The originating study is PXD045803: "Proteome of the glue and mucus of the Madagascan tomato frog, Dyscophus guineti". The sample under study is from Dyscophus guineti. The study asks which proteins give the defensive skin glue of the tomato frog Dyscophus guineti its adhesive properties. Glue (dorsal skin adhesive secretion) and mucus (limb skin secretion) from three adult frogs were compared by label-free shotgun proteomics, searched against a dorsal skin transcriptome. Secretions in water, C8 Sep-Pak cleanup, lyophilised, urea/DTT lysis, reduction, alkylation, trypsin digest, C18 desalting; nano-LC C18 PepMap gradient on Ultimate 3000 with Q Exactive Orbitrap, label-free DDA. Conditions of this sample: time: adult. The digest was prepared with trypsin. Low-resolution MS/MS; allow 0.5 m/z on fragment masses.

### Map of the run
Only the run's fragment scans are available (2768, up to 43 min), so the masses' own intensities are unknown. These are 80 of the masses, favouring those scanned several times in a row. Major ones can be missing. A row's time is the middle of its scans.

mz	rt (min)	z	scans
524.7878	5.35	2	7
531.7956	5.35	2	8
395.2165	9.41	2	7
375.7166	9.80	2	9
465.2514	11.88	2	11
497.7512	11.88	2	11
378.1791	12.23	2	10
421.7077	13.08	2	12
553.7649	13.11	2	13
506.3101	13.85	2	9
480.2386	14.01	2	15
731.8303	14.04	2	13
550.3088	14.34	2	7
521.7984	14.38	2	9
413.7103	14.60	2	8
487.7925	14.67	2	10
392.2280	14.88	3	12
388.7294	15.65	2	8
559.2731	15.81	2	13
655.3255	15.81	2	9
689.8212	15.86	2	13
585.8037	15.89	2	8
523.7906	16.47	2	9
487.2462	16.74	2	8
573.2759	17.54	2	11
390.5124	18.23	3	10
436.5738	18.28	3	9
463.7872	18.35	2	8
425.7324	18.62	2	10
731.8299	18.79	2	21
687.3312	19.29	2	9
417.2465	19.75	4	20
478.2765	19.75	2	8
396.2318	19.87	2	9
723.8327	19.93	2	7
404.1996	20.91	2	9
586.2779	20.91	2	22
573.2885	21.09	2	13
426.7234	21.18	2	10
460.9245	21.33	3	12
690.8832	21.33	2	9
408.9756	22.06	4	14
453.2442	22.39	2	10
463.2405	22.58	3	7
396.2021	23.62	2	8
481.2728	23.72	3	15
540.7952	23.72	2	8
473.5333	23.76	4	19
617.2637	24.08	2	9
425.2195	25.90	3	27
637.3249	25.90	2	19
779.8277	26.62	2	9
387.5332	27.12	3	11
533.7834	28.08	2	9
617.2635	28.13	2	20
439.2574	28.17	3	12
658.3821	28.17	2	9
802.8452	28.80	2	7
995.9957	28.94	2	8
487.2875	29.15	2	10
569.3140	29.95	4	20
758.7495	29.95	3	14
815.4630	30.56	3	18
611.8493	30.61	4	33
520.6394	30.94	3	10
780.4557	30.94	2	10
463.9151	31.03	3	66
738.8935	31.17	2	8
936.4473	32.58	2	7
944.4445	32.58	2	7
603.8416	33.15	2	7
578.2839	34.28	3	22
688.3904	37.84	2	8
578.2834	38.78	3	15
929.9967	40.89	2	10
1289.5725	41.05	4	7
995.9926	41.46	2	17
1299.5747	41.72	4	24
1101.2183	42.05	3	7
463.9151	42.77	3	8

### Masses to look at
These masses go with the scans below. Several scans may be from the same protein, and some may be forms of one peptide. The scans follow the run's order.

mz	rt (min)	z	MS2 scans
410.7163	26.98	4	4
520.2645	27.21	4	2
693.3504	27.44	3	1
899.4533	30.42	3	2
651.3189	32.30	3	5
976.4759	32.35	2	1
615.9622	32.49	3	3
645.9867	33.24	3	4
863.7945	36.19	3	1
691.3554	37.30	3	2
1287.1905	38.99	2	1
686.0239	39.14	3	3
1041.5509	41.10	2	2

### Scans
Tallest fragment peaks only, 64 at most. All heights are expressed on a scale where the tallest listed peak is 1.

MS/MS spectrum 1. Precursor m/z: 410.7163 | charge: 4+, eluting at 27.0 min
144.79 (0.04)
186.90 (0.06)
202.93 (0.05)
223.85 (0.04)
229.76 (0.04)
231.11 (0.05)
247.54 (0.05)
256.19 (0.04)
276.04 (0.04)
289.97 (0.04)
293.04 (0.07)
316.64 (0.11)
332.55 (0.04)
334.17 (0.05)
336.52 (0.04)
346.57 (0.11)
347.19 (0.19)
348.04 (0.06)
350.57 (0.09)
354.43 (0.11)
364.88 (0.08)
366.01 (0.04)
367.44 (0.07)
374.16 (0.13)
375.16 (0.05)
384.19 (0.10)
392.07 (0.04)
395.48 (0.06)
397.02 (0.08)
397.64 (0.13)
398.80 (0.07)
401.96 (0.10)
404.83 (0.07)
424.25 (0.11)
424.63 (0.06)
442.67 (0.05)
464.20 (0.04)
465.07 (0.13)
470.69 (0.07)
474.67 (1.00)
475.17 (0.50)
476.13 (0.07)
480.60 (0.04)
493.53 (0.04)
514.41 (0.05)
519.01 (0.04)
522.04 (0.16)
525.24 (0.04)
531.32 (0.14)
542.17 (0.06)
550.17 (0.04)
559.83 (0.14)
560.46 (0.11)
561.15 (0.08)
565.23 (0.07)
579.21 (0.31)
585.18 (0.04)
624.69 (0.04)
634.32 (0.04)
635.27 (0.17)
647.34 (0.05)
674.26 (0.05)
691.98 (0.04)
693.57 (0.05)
Best hit: TESGFGITFN(+0.98)GKRPK (prob. 0.95)
Protein: PRIT domain-containing protein (A0AAU7BBB6, Dyscophus guineti)
Peak identities:
ion	m/z
y7++	424.25
y8++	474.67
y9++	531.32
y10++	559.83
b2	231.11
b5	522.04
b6	579.21
b7++	346.57
b8++	397.64

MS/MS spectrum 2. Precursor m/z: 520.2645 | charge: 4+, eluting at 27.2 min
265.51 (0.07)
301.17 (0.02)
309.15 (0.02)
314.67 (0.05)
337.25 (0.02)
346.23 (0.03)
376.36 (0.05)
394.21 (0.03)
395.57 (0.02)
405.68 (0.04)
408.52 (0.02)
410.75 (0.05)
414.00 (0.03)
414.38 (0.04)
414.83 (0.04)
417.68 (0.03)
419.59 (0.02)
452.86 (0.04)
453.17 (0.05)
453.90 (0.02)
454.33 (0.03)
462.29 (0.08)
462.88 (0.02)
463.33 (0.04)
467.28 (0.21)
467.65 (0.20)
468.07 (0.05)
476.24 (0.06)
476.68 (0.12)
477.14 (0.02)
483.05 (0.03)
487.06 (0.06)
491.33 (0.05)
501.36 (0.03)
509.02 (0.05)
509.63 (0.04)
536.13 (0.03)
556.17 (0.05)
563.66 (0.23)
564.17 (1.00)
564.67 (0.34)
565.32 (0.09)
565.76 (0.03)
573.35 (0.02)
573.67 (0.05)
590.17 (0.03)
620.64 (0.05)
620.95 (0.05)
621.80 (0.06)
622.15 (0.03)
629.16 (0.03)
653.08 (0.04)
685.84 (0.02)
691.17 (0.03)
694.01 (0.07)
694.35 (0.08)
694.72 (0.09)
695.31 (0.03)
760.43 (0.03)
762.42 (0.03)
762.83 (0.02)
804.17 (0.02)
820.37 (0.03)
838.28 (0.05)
Best hit: GKDFATAFLPNNNN(+0.98)NKPSK (prob. 0.20) / GKDFATAFLPN(+0.98)NNNNKPSK (prob. 0.15) / GKDFATAFLPNN(+0.98)NNNKPSK (prob. 0.15) / GKDFATAFLPNNN(+0.98)NNKPSK (prob. 0.15)
Protein: PRIT domain-containing protein (A0AAU7BBB6, Dyscophus guineti), if the peptide is right
Peak identities for the leading candidate:
ion	m/z
y5	573.35
y10++	564.17
y12++	694.72
b3	301.17
b9++	476.68
b9-H2O++	467.28

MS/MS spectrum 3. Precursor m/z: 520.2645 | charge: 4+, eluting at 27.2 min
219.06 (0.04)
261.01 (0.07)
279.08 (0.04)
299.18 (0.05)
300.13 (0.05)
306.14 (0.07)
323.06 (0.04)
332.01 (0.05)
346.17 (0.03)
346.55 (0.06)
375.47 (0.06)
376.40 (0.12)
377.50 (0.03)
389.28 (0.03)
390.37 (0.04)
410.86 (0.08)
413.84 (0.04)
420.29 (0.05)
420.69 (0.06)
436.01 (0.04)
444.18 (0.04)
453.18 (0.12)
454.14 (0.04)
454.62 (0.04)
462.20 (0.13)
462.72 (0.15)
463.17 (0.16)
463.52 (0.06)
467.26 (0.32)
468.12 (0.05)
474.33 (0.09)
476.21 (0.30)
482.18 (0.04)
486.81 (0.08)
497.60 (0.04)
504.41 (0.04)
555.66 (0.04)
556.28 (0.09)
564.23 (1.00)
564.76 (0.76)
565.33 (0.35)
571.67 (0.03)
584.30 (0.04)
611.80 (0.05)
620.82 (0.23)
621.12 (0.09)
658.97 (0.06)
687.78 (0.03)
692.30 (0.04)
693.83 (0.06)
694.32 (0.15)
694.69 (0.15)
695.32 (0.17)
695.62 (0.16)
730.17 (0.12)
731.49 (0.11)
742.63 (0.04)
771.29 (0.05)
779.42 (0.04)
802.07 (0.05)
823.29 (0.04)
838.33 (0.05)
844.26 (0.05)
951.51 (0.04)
Best hit: GKDFATAFLPNNNN(+0.98)NKPSK (prob. 0.15) / GKDFATAFLPNNN(+0.98)NNKPSK (prob. 0.15) / GKDFATAFLPNNNNN(+0.98)KPSK (prob. 0.10) / GKDFATAFLPNN(+0.98)NNNKPSK (prob. 0.10)
Protein: PRIT domain-containing protein (A0AAU7BBB6, Dyscophus guineti), if the peptide is right
Peak identities for the leading candidate:
ion	m/z
y10++	564.23
y11++	620.82
y12++	694.69
y13++	730.17
b8	838.33
b9	951.51
b9++	476.21
b13++	695.62
y5-NH3	556.28
b9-H2O++	467.26

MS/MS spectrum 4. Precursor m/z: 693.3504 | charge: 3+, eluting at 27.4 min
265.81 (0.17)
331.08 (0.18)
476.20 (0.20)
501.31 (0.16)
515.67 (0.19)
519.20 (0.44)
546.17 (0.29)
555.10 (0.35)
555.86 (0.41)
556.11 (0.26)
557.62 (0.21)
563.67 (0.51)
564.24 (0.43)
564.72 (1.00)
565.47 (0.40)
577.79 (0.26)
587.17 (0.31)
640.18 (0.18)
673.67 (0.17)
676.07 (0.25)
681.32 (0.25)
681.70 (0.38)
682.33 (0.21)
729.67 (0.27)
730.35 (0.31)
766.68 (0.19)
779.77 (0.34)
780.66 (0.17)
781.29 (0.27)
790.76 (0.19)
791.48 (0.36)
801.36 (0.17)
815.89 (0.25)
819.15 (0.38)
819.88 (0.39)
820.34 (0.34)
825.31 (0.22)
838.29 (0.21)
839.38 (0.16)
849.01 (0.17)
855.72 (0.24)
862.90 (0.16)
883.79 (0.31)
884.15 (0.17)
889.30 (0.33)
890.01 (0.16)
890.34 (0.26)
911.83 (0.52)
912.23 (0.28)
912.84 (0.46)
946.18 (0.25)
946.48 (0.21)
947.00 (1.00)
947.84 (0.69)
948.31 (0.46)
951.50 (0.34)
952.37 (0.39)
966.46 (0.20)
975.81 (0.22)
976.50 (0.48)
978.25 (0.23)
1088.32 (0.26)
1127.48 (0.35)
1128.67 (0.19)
Best hit: GKDFATAFLPNN(+0.98)NNNKPSK (prob. 0.50) / GKDFATAFLPN(+0.98)NNNNKPSK (prob. 0.25) / GKDFATAFLPNNNN(+0.98)NKPSK (prob. 0.05) / GKDFATAFLPNNNNN(+0.98)KPSK (prob. 0.05)
Protein: PRIT domain-containing protein (A0AAU7BBB6, Dyscophus guineti)
Peak identities for the leading candidate:
ion	m/z
y3	331.08
y7	801.36
y10	1127.48
y10++	564.72
y13++	730.35
y15++	815.89
y16++	889.30
y17++	947.00
b5	519.20
b8	838.29
b9	951.50
b9++	476.20
b18++	966.46
y9++ or b10-H2O++	515.67
y10 isotope	1128.67

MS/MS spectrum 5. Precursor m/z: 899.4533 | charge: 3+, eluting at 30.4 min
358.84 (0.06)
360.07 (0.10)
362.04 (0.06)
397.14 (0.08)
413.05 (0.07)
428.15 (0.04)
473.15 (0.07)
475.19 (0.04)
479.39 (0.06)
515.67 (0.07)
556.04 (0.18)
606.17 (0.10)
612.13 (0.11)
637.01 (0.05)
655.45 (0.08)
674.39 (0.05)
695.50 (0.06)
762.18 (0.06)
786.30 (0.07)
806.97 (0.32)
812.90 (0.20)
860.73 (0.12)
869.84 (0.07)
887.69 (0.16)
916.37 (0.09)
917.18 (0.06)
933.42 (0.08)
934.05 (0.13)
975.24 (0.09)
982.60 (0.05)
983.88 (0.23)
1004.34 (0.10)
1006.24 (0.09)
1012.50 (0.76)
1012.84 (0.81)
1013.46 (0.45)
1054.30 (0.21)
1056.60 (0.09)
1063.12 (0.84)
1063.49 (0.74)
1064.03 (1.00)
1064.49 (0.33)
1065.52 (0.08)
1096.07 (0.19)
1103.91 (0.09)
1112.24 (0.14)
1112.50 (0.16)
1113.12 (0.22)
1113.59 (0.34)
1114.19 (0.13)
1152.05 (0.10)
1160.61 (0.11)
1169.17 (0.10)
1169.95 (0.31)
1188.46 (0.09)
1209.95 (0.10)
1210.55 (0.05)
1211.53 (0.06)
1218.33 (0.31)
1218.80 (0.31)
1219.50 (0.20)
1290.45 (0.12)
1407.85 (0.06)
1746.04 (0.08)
Best hit: MEVLVTGTEDNTPVSITSSQANFKK (prob. 0.90)
Protein: PRIT domain-containing protein (A0AAU7BBB6, Dyscophus guineti)
Peak identities:
ion	m/z
y11	1210.55
y11++	606.17
y17++	933.42
y18++	983.88
y19++	1012.84
y20++	1063.12
y21++	1112.50
y22++	1169.17
y23++	1218.33
y23+++	812.90
b3	360.07
b4	473.15
b12	1290.45
b23++	1211.53
y18-H2O++	975.24
y20-H2O++	1054.30
b12-H2O++	637.01
y12++ or b6-H2O	655.45

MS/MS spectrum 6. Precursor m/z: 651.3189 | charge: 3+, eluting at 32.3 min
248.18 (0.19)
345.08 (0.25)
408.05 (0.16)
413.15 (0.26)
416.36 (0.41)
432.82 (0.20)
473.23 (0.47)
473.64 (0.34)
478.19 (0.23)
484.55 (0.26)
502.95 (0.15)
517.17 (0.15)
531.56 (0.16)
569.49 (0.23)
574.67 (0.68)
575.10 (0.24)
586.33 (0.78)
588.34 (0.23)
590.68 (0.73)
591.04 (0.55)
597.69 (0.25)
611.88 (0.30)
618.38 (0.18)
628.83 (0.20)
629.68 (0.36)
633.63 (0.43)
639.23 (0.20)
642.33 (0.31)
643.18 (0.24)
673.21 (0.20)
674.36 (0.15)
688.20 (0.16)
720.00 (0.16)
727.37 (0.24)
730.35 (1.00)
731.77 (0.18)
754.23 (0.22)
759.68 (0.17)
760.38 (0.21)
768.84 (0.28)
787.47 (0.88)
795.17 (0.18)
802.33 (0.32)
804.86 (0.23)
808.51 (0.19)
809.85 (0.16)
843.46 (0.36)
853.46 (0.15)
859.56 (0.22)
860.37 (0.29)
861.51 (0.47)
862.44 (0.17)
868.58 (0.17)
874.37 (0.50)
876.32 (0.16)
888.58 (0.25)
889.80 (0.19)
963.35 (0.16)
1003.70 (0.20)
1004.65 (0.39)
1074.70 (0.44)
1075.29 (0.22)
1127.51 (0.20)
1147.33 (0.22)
Best hit: GM(+15.99)KPGMSWMSIGSLGAPTK (prob. 0.70) / GMKPGM(+15.99)SWMSIGSLGAPTK (prob. 0.20)
Protein: PRIT domain-containing protein (A0AAU7BBB6, Dyscophus guineti)
Peak identities for the leading candidate:
ion	m/z
y2	248.18
y3	345.08
y4	416.36
y5	473.23
y6	586.33
y7	673.21
y8	730.35
y9	843.46
y11++	531.56
y17++	874.37
b6	618.38
b11++	611.88
b15++	768.84
b16++	804.86

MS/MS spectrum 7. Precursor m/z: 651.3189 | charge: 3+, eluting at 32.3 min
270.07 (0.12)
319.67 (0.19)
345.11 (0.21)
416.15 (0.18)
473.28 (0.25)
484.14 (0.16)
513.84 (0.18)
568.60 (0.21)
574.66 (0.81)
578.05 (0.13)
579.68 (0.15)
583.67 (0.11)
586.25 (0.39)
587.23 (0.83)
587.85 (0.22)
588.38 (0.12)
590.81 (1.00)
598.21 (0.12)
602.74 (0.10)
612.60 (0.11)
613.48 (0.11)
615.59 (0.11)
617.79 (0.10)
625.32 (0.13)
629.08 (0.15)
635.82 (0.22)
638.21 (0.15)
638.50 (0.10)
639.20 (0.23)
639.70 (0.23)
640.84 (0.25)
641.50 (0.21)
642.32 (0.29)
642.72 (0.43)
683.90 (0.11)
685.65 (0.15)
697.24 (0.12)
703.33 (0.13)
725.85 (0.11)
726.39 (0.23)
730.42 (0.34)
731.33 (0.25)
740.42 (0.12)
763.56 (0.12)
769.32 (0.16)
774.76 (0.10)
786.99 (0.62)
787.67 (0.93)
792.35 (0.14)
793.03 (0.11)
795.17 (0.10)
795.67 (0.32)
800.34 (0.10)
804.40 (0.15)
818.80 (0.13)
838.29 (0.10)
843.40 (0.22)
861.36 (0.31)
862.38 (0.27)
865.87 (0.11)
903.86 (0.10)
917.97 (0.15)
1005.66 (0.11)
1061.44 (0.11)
Best hit: GMKPGM(+15.99)SWMSIGSLGAPTK (prob. 0.45) / GMKPGMSWM(+15.99)SIGSLGAPTK (prob. 0.25) / GM(+15.99)KPGMSWMSIGSLGAPTK (prob. 0.20)
Protein: PRIT domain-containing protein (A0AAU7BBB6, Dyscophus guineti)
Peak identities for the leading candidate:
ion	m/z
y3	345.11
y4	416.15
y5	473.28
y6	586.25
y8	730.42
y9	843.40
y11	1061.44
y16++	818.80
b13++	683.90
b14++	740.42
b16++	804.40
b18++	903.86

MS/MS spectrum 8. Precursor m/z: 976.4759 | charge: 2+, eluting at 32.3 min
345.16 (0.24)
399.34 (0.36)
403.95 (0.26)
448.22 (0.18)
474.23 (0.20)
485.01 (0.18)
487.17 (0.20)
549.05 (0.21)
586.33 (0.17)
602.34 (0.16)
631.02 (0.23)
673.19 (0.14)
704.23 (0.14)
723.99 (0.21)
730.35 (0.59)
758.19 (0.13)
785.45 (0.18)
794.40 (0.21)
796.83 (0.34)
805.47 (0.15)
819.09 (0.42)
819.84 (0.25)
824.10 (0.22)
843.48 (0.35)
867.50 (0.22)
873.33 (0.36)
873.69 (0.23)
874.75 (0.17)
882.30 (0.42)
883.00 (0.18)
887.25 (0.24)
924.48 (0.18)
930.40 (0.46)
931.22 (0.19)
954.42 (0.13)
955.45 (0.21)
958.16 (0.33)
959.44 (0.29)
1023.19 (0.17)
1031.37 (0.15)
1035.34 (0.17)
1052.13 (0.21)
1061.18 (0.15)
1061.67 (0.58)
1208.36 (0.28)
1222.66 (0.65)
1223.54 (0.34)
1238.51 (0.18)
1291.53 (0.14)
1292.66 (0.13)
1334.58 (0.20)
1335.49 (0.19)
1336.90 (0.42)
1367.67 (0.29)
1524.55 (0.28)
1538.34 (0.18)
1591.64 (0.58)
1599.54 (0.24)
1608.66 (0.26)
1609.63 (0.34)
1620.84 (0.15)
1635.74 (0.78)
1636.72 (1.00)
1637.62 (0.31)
Best hit: GMKPGM(+15.99)SWMSIGSLGAPTK (prob. 0.95)
Protein: PRIT domain-containing protein (A0AAU7BBB6, Dyscophus guineti)
Peak identities:
ion	m/z
y3	345.16
y6	586.33
y7	673.19
y8	730.35
y9	843.48
y10	930.40
y11	1061.67
y13	1334.58
y16	1635.74
y17++	882.30
b11	1222.66
b8-H2O	873.33
y10 isotope	931.22
b11 isotope	1223.54
y13 isotope	1335.49

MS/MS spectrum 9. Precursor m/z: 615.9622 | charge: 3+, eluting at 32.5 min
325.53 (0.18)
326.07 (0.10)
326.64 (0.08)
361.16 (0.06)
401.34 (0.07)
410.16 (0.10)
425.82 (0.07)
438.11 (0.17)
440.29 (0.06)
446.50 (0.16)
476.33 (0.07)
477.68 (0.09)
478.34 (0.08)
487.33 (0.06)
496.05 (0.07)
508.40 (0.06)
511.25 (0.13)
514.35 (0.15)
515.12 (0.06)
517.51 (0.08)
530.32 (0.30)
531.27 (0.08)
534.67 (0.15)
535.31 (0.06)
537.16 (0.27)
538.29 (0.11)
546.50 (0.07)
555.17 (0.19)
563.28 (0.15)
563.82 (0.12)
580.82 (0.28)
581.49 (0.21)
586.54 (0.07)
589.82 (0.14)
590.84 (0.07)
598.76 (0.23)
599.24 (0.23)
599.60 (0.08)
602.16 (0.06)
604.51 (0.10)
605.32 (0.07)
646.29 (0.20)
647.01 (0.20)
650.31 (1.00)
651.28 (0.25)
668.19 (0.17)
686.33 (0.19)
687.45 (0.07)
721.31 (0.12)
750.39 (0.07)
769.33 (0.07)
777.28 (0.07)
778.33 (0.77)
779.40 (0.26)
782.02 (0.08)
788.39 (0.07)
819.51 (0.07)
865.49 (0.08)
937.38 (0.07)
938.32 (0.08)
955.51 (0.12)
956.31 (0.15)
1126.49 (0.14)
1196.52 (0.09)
Best hit: EYYVMTPALGAPDQYK (prob. 0.99)
Protein: PRIT domain-containing protein (A0AAU7BBB6, Dyscophus guineti)
Peak identities:
ion	m/z
y5	650.31
y6	721.31
y6++	361.16
y7	778.33
y8++	446.50
y10++	530.32
y11++	580.82
y12++	646.29
y14++	777.28
b4	555.17
b5	686.33
b8	955.51
b8++	478.34
b9++	534.67
b10++	563.28
b11	1196.52
b11++	598.76
b4-H2O	537.16
b5-H2O	668.19
b8-H2O	937.38
b11-H2O++	589.82
y3 or b3-H2O	438.11
b4-H2O isotope	538.29
y5 isotope	651.28
b5 isotope	687.45
y7 isotope	779.40

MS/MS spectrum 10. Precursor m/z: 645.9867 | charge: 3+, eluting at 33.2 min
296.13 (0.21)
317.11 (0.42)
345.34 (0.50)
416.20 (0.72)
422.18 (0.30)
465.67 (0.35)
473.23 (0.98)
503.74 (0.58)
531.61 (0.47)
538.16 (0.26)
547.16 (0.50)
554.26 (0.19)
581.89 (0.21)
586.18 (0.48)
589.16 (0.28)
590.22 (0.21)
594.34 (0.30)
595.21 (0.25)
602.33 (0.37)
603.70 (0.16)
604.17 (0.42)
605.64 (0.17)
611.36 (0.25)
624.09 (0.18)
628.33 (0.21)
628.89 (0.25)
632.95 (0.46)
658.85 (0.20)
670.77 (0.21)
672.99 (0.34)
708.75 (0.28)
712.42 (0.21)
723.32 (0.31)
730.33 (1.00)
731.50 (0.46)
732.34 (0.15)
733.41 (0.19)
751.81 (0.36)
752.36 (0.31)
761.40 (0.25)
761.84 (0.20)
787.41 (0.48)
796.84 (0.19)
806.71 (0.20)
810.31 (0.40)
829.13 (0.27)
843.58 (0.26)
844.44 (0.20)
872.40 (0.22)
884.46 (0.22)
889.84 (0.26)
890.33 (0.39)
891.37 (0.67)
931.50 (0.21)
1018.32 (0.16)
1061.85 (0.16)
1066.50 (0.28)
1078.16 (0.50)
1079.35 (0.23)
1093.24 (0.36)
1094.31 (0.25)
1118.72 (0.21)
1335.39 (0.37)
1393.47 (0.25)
Compared with scan 8, the neutral mass is about 16.00 Da lighter. Shared peaks include scan 8's y6, y8 and y9.
Best hit: GMKPGMSWMSIGSLGAPTK (prob. 0.99)
Protein: PRIT domain-containing protein (A0AAU7BBB6, Dyscophus guineti)
Peak identities:
ion	m/z
y4	416.20
y5	473.23
y6	586.18
y8	730.33
y9	843.58
y9++	422.18
y10++	465.67
y11++	531.61
y14++	733.41
y15++	761.84
y16++	810.31
b3	317.11
b6	602.33
b9++	503.74
b10	1093.24
b10++	547.16
b11++	604.17
b16++	796.84
y8-H2O	712.42
y13-H2O++	658.85
b10-H2O++	538.16
y3 or b7++	345.34
y12++ or b12-NH3++	624.09
y8 isotope	731.50
b10 isotope	1094.31

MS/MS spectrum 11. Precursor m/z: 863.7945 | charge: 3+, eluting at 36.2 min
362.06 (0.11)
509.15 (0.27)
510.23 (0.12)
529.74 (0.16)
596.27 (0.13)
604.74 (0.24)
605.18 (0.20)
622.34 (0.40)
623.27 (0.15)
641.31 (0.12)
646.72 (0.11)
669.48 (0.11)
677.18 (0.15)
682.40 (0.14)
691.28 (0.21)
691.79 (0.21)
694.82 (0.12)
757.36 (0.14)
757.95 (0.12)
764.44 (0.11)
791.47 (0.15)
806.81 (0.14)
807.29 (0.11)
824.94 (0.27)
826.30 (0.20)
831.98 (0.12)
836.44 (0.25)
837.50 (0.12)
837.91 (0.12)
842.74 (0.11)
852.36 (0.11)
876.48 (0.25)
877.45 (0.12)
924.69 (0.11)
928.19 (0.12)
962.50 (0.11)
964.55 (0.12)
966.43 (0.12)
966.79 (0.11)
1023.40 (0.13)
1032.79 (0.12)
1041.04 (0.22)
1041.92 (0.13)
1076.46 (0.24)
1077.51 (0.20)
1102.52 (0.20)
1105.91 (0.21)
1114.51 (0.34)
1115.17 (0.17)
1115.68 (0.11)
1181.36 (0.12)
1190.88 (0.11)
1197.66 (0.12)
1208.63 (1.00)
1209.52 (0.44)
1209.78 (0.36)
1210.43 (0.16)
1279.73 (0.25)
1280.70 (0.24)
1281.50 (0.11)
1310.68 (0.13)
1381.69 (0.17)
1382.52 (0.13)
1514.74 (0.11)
Best hit: TYVKGDVITVSM(+15.99)APFQTILFQSK (prob. 0.99)
Protein: PRIT domain-containing protein (A0AAU7BBB6, Dyscophus guineti)
Peak identities:
ion	m/z
y3	362.06
y4	509.15
y5	622.34
y7	836.44
y8	964.55
y10	1208.63
y11	1279.73
y13++	757.36
y14++	806.81
b8	876.48
b10	1076.46
b12	1310.68
b13	1381.69
b13++	691.28
b17++	928.19
b20++	1114.51
b13-H2O++	682.40
y4 isotope	510.23
y5 isotope	623.27
y7 isotope	837.50
b10 isotope	1077.51
y10 isotope	1209.52
y11 isotope	1280.70
b13 isotope	1382.52

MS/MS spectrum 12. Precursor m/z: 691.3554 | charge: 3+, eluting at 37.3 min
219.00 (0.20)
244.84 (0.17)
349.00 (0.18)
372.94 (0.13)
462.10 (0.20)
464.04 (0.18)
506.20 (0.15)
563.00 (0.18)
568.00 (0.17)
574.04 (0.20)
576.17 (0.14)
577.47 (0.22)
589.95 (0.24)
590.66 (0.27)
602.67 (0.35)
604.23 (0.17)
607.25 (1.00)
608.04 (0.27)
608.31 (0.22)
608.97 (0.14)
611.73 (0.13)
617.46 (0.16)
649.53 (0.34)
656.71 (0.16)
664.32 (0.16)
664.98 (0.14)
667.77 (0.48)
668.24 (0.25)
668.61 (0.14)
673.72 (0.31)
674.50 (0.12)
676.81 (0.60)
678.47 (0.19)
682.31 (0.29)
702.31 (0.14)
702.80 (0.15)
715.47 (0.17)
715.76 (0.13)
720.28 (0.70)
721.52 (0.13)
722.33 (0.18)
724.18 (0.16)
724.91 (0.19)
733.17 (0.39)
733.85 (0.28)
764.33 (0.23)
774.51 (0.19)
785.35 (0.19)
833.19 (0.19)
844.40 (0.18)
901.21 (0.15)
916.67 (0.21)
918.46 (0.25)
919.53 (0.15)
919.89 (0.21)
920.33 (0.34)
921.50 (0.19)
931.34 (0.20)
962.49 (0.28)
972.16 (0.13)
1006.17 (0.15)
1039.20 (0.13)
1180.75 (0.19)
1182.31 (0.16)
Best hit: FNNKPFGSFLSLIPDTM(+15.99)K (prob. 0.90)
Protein: PRIT domain-containing protein (A0AAU7BBB6, Dyscophus guineti)
Peak identities:
ion	m/z
y5	607.25
y6	720.28
y7	833.19
y8	920.33
y10	1180.75
y10++	590.66
y14++	785.35
b12++	676.81
b13++	733.17
y6-H2O	702.31
b12-H2O++	667.77
y8 isotope	921.50

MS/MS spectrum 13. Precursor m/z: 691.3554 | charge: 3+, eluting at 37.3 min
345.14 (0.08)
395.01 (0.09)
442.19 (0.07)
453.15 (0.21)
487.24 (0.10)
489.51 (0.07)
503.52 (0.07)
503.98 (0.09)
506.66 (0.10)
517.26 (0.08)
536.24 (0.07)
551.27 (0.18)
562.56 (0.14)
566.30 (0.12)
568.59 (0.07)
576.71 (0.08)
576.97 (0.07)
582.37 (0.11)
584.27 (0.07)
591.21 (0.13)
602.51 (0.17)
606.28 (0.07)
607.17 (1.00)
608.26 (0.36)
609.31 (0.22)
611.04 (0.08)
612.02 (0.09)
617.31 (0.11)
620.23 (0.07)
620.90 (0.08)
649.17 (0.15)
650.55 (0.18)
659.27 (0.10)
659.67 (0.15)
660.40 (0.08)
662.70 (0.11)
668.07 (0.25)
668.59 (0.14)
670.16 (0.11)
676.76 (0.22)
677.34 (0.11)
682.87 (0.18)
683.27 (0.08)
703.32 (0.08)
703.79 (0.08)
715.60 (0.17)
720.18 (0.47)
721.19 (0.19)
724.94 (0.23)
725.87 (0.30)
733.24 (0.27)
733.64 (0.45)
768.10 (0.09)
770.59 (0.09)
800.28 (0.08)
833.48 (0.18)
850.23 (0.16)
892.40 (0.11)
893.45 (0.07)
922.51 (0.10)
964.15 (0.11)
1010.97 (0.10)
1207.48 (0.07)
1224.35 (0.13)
Same precursor as scan 12 and at about the same time. The peaks in common include scan 12's b12++, b13++, y5, y6 and y7.
Best hit: FNNKPFGSFLSLIPDTM(+15.99)K (prob. 0.99)
Protein: PRIT domain-containing protein (A0AAU7BBB6, Dyscophus guineti)
Peak identities:
ion	m/z
y3	395.01
y5	607.17
y6	720.18
y7	833.48
y9++	517.26
y10++	591.21
y12++	662.70
b4	503.98
b8	892.40
b10++	576.71
b11++	620.23
b12++	676.76
b13++	733.64
y6-NH3	703.32
b4-NH3	487.24
b5-NH3	584.27
y5 isotope	608.26
y6 isotope	721.19
b8 isotope	893.45

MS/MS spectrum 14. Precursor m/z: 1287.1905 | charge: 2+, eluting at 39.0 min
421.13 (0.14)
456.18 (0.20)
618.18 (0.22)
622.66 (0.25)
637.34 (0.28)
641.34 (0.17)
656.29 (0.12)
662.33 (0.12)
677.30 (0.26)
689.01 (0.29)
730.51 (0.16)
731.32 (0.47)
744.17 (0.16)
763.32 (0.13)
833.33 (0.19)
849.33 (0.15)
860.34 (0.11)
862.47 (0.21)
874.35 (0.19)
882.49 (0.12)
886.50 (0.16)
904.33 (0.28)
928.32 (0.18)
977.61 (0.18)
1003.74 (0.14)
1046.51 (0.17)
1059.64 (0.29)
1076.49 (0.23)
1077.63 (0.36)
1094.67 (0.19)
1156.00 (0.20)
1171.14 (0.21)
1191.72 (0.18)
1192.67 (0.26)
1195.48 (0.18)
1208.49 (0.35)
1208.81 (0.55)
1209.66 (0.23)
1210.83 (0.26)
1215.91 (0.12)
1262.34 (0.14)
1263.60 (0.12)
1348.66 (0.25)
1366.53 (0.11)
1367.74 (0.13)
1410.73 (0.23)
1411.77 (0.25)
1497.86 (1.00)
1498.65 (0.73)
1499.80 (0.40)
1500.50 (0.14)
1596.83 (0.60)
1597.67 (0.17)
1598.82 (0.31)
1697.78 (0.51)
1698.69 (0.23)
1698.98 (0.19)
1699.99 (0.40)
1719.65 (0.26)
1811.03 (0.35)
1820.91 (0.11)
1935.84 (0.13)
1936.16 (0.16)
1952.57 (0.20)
Best hit: TYVKGDVITVSMAPFQTILFQSK (prob. 0.90)
Protein: PRIT domain-containing protein (A0AAU7BBB6, Dyscophus guineti)
Peak identities:
ion	m/z
y10	1208.81
y12	1410.73
y13	1497.86
y14	1596.83
y15	1697.78
y16	1811.03
b7	763.32
b9	977.61
b10	1076.49
y9-NH3	1094.67
y10-NH3	1191.72
b10-NH3	1059.64
b13-NH3	1348.66
b17-H2O	1820.91
y10 isotope	1209.66
y12 isotope	1411.77
y14 isotope	1597.67
y15 isotope	1698.69

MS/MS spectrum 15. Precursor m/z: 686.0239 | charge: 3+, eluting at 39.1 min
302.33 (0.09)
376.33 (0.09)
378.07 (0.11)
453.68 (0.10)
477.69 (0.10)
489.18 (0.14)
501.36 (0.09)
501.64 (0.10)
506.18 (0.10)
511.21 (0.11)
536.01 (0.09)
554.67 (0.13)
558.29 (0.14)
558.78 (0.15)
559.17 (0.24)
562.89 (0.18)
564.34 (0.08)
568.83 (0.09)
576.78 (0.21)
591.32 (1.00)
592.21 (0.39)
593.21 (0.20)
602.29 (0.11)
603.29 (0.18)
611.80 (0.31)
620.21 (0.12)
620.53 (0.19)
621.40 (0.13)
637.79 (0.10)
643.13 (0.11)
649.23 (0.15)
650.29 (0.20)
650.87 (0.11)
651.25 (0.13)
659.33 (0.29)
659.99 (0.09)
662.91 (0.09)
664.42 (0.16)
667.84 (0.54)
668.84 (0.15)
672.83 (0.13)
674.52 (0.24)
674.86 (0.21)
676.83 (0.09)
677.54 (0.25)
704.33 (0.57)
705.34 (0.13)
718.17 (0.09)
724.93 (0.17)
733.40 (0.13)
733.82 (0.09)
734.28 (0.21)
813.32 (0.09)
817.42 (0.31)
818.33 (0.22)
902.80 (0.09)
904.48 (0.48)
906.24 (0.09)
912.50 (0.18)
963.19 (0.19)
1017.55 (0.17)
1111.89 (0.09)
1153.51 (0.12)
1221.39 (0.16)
Relative to scan 12, this peptide measures about 15.99 Da lighter. The peaks in common include that scan's b12++ and b13++. Shifted by that mass: that scan's y5 to 591.32, y6 to 704.33, y7 to 817.42, y8 to 904.48.
Best hit: FNNKPFGSFLSLIPDTMK (prob. 0.90)
Protein: PRIT domain-containing protein (A0AAU7BBB6, Dyscophus guineti)
Peak identities:
ion	m/z
y5	591.32
y6	704.33
y7	817.42
y8	904.48
y9	1017.55
b10++	576.78
b11++	620.53
b12++	676.83
b13++	733.40
b12-H2O++	667.84
b11-H2O++ or b11-NH3++	611.80
y5 isotope	592.21
y6 isotope	705.34

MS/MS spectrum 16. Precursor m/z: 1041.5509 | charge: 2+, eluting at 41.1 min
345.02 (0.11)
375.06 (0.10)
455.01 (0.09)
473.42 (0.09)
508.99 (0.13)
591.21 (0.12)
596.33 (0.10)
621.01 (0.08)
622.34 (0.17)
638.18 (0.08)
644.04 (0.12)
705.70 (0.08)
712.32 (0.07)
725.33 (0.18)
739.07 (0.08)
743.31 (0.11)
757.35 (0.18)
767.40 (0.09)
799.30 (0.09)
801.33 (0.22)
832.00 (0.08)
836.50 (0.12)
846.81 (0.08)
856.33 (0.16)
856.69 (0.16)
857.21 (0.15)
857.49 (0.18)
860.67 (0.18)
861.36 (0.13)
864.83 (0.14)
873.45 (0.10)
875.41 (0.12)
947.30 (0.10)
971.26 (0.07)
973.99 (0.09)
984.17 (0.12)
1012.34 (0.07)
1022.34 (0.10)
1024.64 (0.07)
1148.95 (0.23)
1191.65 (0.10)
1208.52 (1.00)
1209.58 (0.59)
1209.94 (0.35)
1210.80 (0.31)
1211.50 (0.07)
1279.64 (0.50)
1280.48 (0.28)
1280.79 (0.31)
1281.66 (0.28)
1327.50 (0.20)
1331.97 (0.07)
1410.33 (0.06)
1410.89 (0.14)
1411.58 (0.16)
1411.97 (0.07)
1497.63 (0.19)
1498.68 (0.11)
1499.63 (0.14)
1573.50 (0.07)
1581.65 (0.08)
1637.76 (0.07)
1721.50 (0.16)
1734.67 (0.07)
Relative to scan 14, this peptide measures about 491.28 Da lighter. Shared peaks include that scan's y10, y12 and y13.
Best hit: GDVITVSMAPFQTILFQSK (prob. 0.99)
Protein: PRIT domain-containing protein (A0AAU7BBB6, Dyscophus guineti)
Peak identities:
ion	m/z
y4	508.99
y5	622.34
y7	836.50
y10	1208.52
y11	1279.64
y12	1410.89
y12++	705.70
y13	1497.63
b10	971.26
y3-NH3	345.02
y10-NH3	1191.65
b9-H2O	856.33
y10 isotope	1209.58
y11 isotope	1280.48
y13 isotope	1498.68

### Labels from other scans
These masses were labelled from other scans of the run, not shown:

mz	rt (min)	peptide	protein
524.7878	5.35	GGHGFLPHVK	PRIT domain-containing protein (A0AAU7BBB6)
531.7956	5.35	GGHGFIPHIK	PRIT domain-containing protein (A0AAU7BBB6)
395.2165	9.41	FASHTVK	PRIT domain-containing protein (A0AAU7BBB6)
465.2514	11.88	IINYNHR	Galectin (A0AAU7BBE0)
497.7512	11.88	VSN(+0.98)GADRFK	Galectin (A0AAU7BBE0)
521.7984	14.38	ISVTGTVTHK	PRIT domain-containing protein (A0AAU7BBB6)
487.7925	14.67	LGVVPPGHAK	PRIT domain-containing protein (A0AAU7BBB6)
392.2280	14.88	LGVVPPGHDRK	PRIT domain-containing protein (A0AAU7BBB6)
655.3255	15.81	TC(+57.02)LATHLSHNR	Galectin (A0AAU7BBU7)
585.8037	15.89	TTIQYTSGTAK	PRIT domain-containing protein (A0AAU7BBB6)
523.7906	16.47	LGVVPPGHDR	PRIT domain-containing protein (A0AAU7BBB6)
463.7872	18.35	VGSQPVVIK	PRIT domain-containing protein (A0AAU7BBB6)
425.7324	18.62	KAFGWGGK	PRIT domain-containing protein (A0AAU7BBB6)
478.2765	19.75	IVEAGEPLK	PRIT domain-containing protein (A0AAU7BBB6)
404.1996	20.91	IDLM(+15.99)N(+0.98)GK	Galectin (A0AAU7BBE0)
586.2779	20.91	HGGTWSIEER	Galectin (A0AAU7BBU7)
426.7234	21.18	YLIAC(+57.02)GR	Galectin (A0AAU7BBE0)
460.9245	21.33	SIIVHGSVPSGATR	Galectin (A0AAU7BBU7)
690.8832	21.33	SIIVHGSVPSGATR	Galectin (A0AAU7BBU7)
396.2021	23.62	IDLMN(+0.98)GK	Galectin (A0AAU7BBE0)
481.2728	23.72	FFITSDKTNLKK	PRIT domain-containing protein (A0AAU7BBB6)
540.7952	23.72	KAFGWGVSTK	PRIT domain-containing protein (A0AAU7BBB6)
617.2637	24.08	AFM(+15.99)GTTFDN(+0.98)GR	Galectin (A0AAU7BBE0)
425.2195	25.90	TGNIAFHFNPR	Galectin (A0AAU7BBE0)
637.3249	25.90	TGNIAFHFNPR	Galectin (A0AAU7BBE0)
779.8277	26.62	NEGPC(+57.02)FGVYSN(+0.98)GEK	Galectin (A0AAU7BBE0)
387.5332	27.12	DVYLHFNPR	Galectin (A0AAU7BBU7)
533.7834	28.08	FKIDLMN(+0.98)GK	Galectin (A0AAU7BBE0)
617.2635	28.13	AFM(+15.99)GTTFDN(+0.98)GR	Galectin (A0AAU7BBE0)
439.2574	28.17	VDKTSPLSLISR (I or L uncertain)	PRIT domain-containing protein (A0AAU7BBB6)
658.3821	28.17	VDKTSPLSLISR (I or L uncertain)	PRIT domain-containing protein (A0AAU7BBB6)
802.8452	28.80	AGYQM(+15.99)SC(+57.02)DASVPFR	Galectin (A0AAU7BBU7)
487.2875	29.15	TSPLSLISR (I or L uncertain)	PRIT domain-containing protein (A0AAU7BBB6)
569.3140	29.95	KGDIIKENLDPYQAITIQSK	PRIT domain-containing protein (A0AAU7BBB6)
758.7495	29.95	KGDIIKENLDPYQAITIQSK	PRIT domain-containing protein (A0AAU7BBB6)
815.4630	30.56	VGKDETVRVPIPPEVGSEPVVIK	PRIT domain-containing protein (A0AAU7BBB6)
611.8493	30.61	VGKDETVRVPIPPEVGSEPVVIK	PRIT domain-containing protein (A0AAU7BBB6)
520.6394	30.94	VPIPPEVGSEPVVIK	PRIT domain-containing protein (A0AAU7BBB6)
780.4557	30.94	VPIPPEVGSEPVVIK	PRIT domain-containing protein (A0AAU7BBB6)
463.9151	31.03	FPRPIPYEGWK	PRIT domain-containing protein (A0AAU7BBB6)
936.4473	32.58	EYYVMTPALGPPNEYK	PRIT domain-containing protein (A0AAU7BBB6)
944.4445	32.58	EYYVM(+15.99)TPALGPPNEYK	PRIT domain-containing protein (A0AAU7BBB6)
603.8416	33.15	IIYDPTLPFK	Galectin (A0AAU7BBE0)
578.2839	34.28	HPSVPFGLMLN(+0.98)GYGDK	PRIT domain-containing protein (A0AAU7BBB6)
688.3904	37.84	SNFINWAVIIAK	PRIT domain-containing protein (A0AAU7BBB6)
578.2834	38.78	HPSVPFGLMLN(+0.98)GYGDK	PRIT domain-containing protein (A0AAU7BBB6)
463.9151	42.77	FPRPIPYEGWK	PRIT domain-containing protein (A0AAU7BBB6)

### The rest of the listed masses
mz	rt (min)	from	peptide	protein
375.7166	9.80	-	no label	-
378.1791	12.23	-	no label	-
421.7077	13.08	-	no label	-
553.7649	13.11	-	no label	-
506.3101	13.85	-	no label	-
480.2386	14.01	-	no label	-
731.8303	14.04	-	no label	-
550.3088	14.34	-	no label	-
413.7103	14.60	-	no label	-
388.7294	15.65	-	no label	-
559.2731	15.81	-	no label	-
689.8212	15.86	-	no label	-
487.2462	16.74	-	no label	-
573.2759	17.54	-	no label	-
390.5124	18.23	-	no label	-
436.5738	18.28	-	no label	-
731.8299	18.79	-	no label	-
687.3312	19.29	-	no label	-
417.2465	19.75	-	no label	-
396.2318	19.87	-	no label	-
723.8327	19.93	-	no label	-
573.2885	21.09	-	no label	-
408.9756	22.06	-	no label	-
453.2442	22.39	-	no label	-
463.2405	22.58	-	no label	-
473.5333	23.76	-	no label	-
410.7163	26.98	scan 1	TESGFGITFN(+0.98)GKRPK	PRIT domain-containing protein (A0AAU7BBB6)
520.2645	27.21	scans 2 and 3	GKDFATAFLPNNNN(+0.98)NKPSK (only a guess)	PRIT domain-containing protein (A0AAU7BBB6), if the peptide is right
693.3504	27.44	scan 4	GKDFATAFLPNN(+0.98)NNNKPSK (site uncertain)	PRIT domain-containing protein (A0AAU7BBB6)
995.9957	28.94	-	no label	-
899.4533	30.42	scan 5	MEVLVTGTEDNTPVSITSSQANFKK	PRIT domain-containing protein (A0AAU7BBB6)
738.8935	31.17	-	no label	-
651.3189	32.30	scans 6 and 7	GM(+15.99)KPGMSWMSIGSLGAPTK (site uncertain)	PRIT domain-containing protein (A0AAU7BBB6)
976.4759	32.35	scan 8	GMKPGM(+15.99)SWMSIGSLGAPTK	PRIT domain-containing protein (A0AAU7BBB6)
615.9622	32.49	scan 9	EYYVMTPALGAPDQYK	PRIT domain-containing protein (A0AAU7BBB6)
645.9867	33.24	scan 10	GMKPGMSWMSIGSLGAPTK	PRIT domain-containing protein (A0AAU7BBB6)
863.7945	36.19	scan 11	TYVKGDVITVSM(+15.99)APFQTILFQSK	PRIT domain-containing protein (A0AAU7BBB6)
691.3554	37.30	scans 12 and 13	FNNKPFGSFLSLIPDTM(+15.99)K	PRIT domain-containing protein (A0AAU7BBB6)
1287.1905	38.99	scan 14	TYVKGDVITVSMAPFQTILFQSK	PRIT domain-containing protein (A0AAU7BBB6)
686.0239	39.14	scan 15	FNNKPFGSFLSLIPDTMK	PRIT domain-containing protein (A0AAU7BBB6)
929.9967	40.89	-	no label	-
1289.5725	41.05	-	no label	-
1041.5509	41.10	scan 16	GDVITVSMAPFQTILFQSK	PRIT domain-containing protein (A0AAU7BBB6)
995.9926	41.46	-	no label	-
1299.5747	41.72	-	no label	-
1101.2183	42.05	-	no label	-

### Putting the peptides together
- Scans 1, 4, 5, 6, 7, 8, 9, 10, 11, 12, 13, 14, 15 and 16: 8 peptides of PRIT domain-containing protein (A0AAU7BBB6, Dyscophus guineti). These scans cover residues 2104-2119, 2630-2692, 2791-2813, 2931-2948 and 2971-2985 of its 3243 residues. Scans 2 and 3 may belong here too.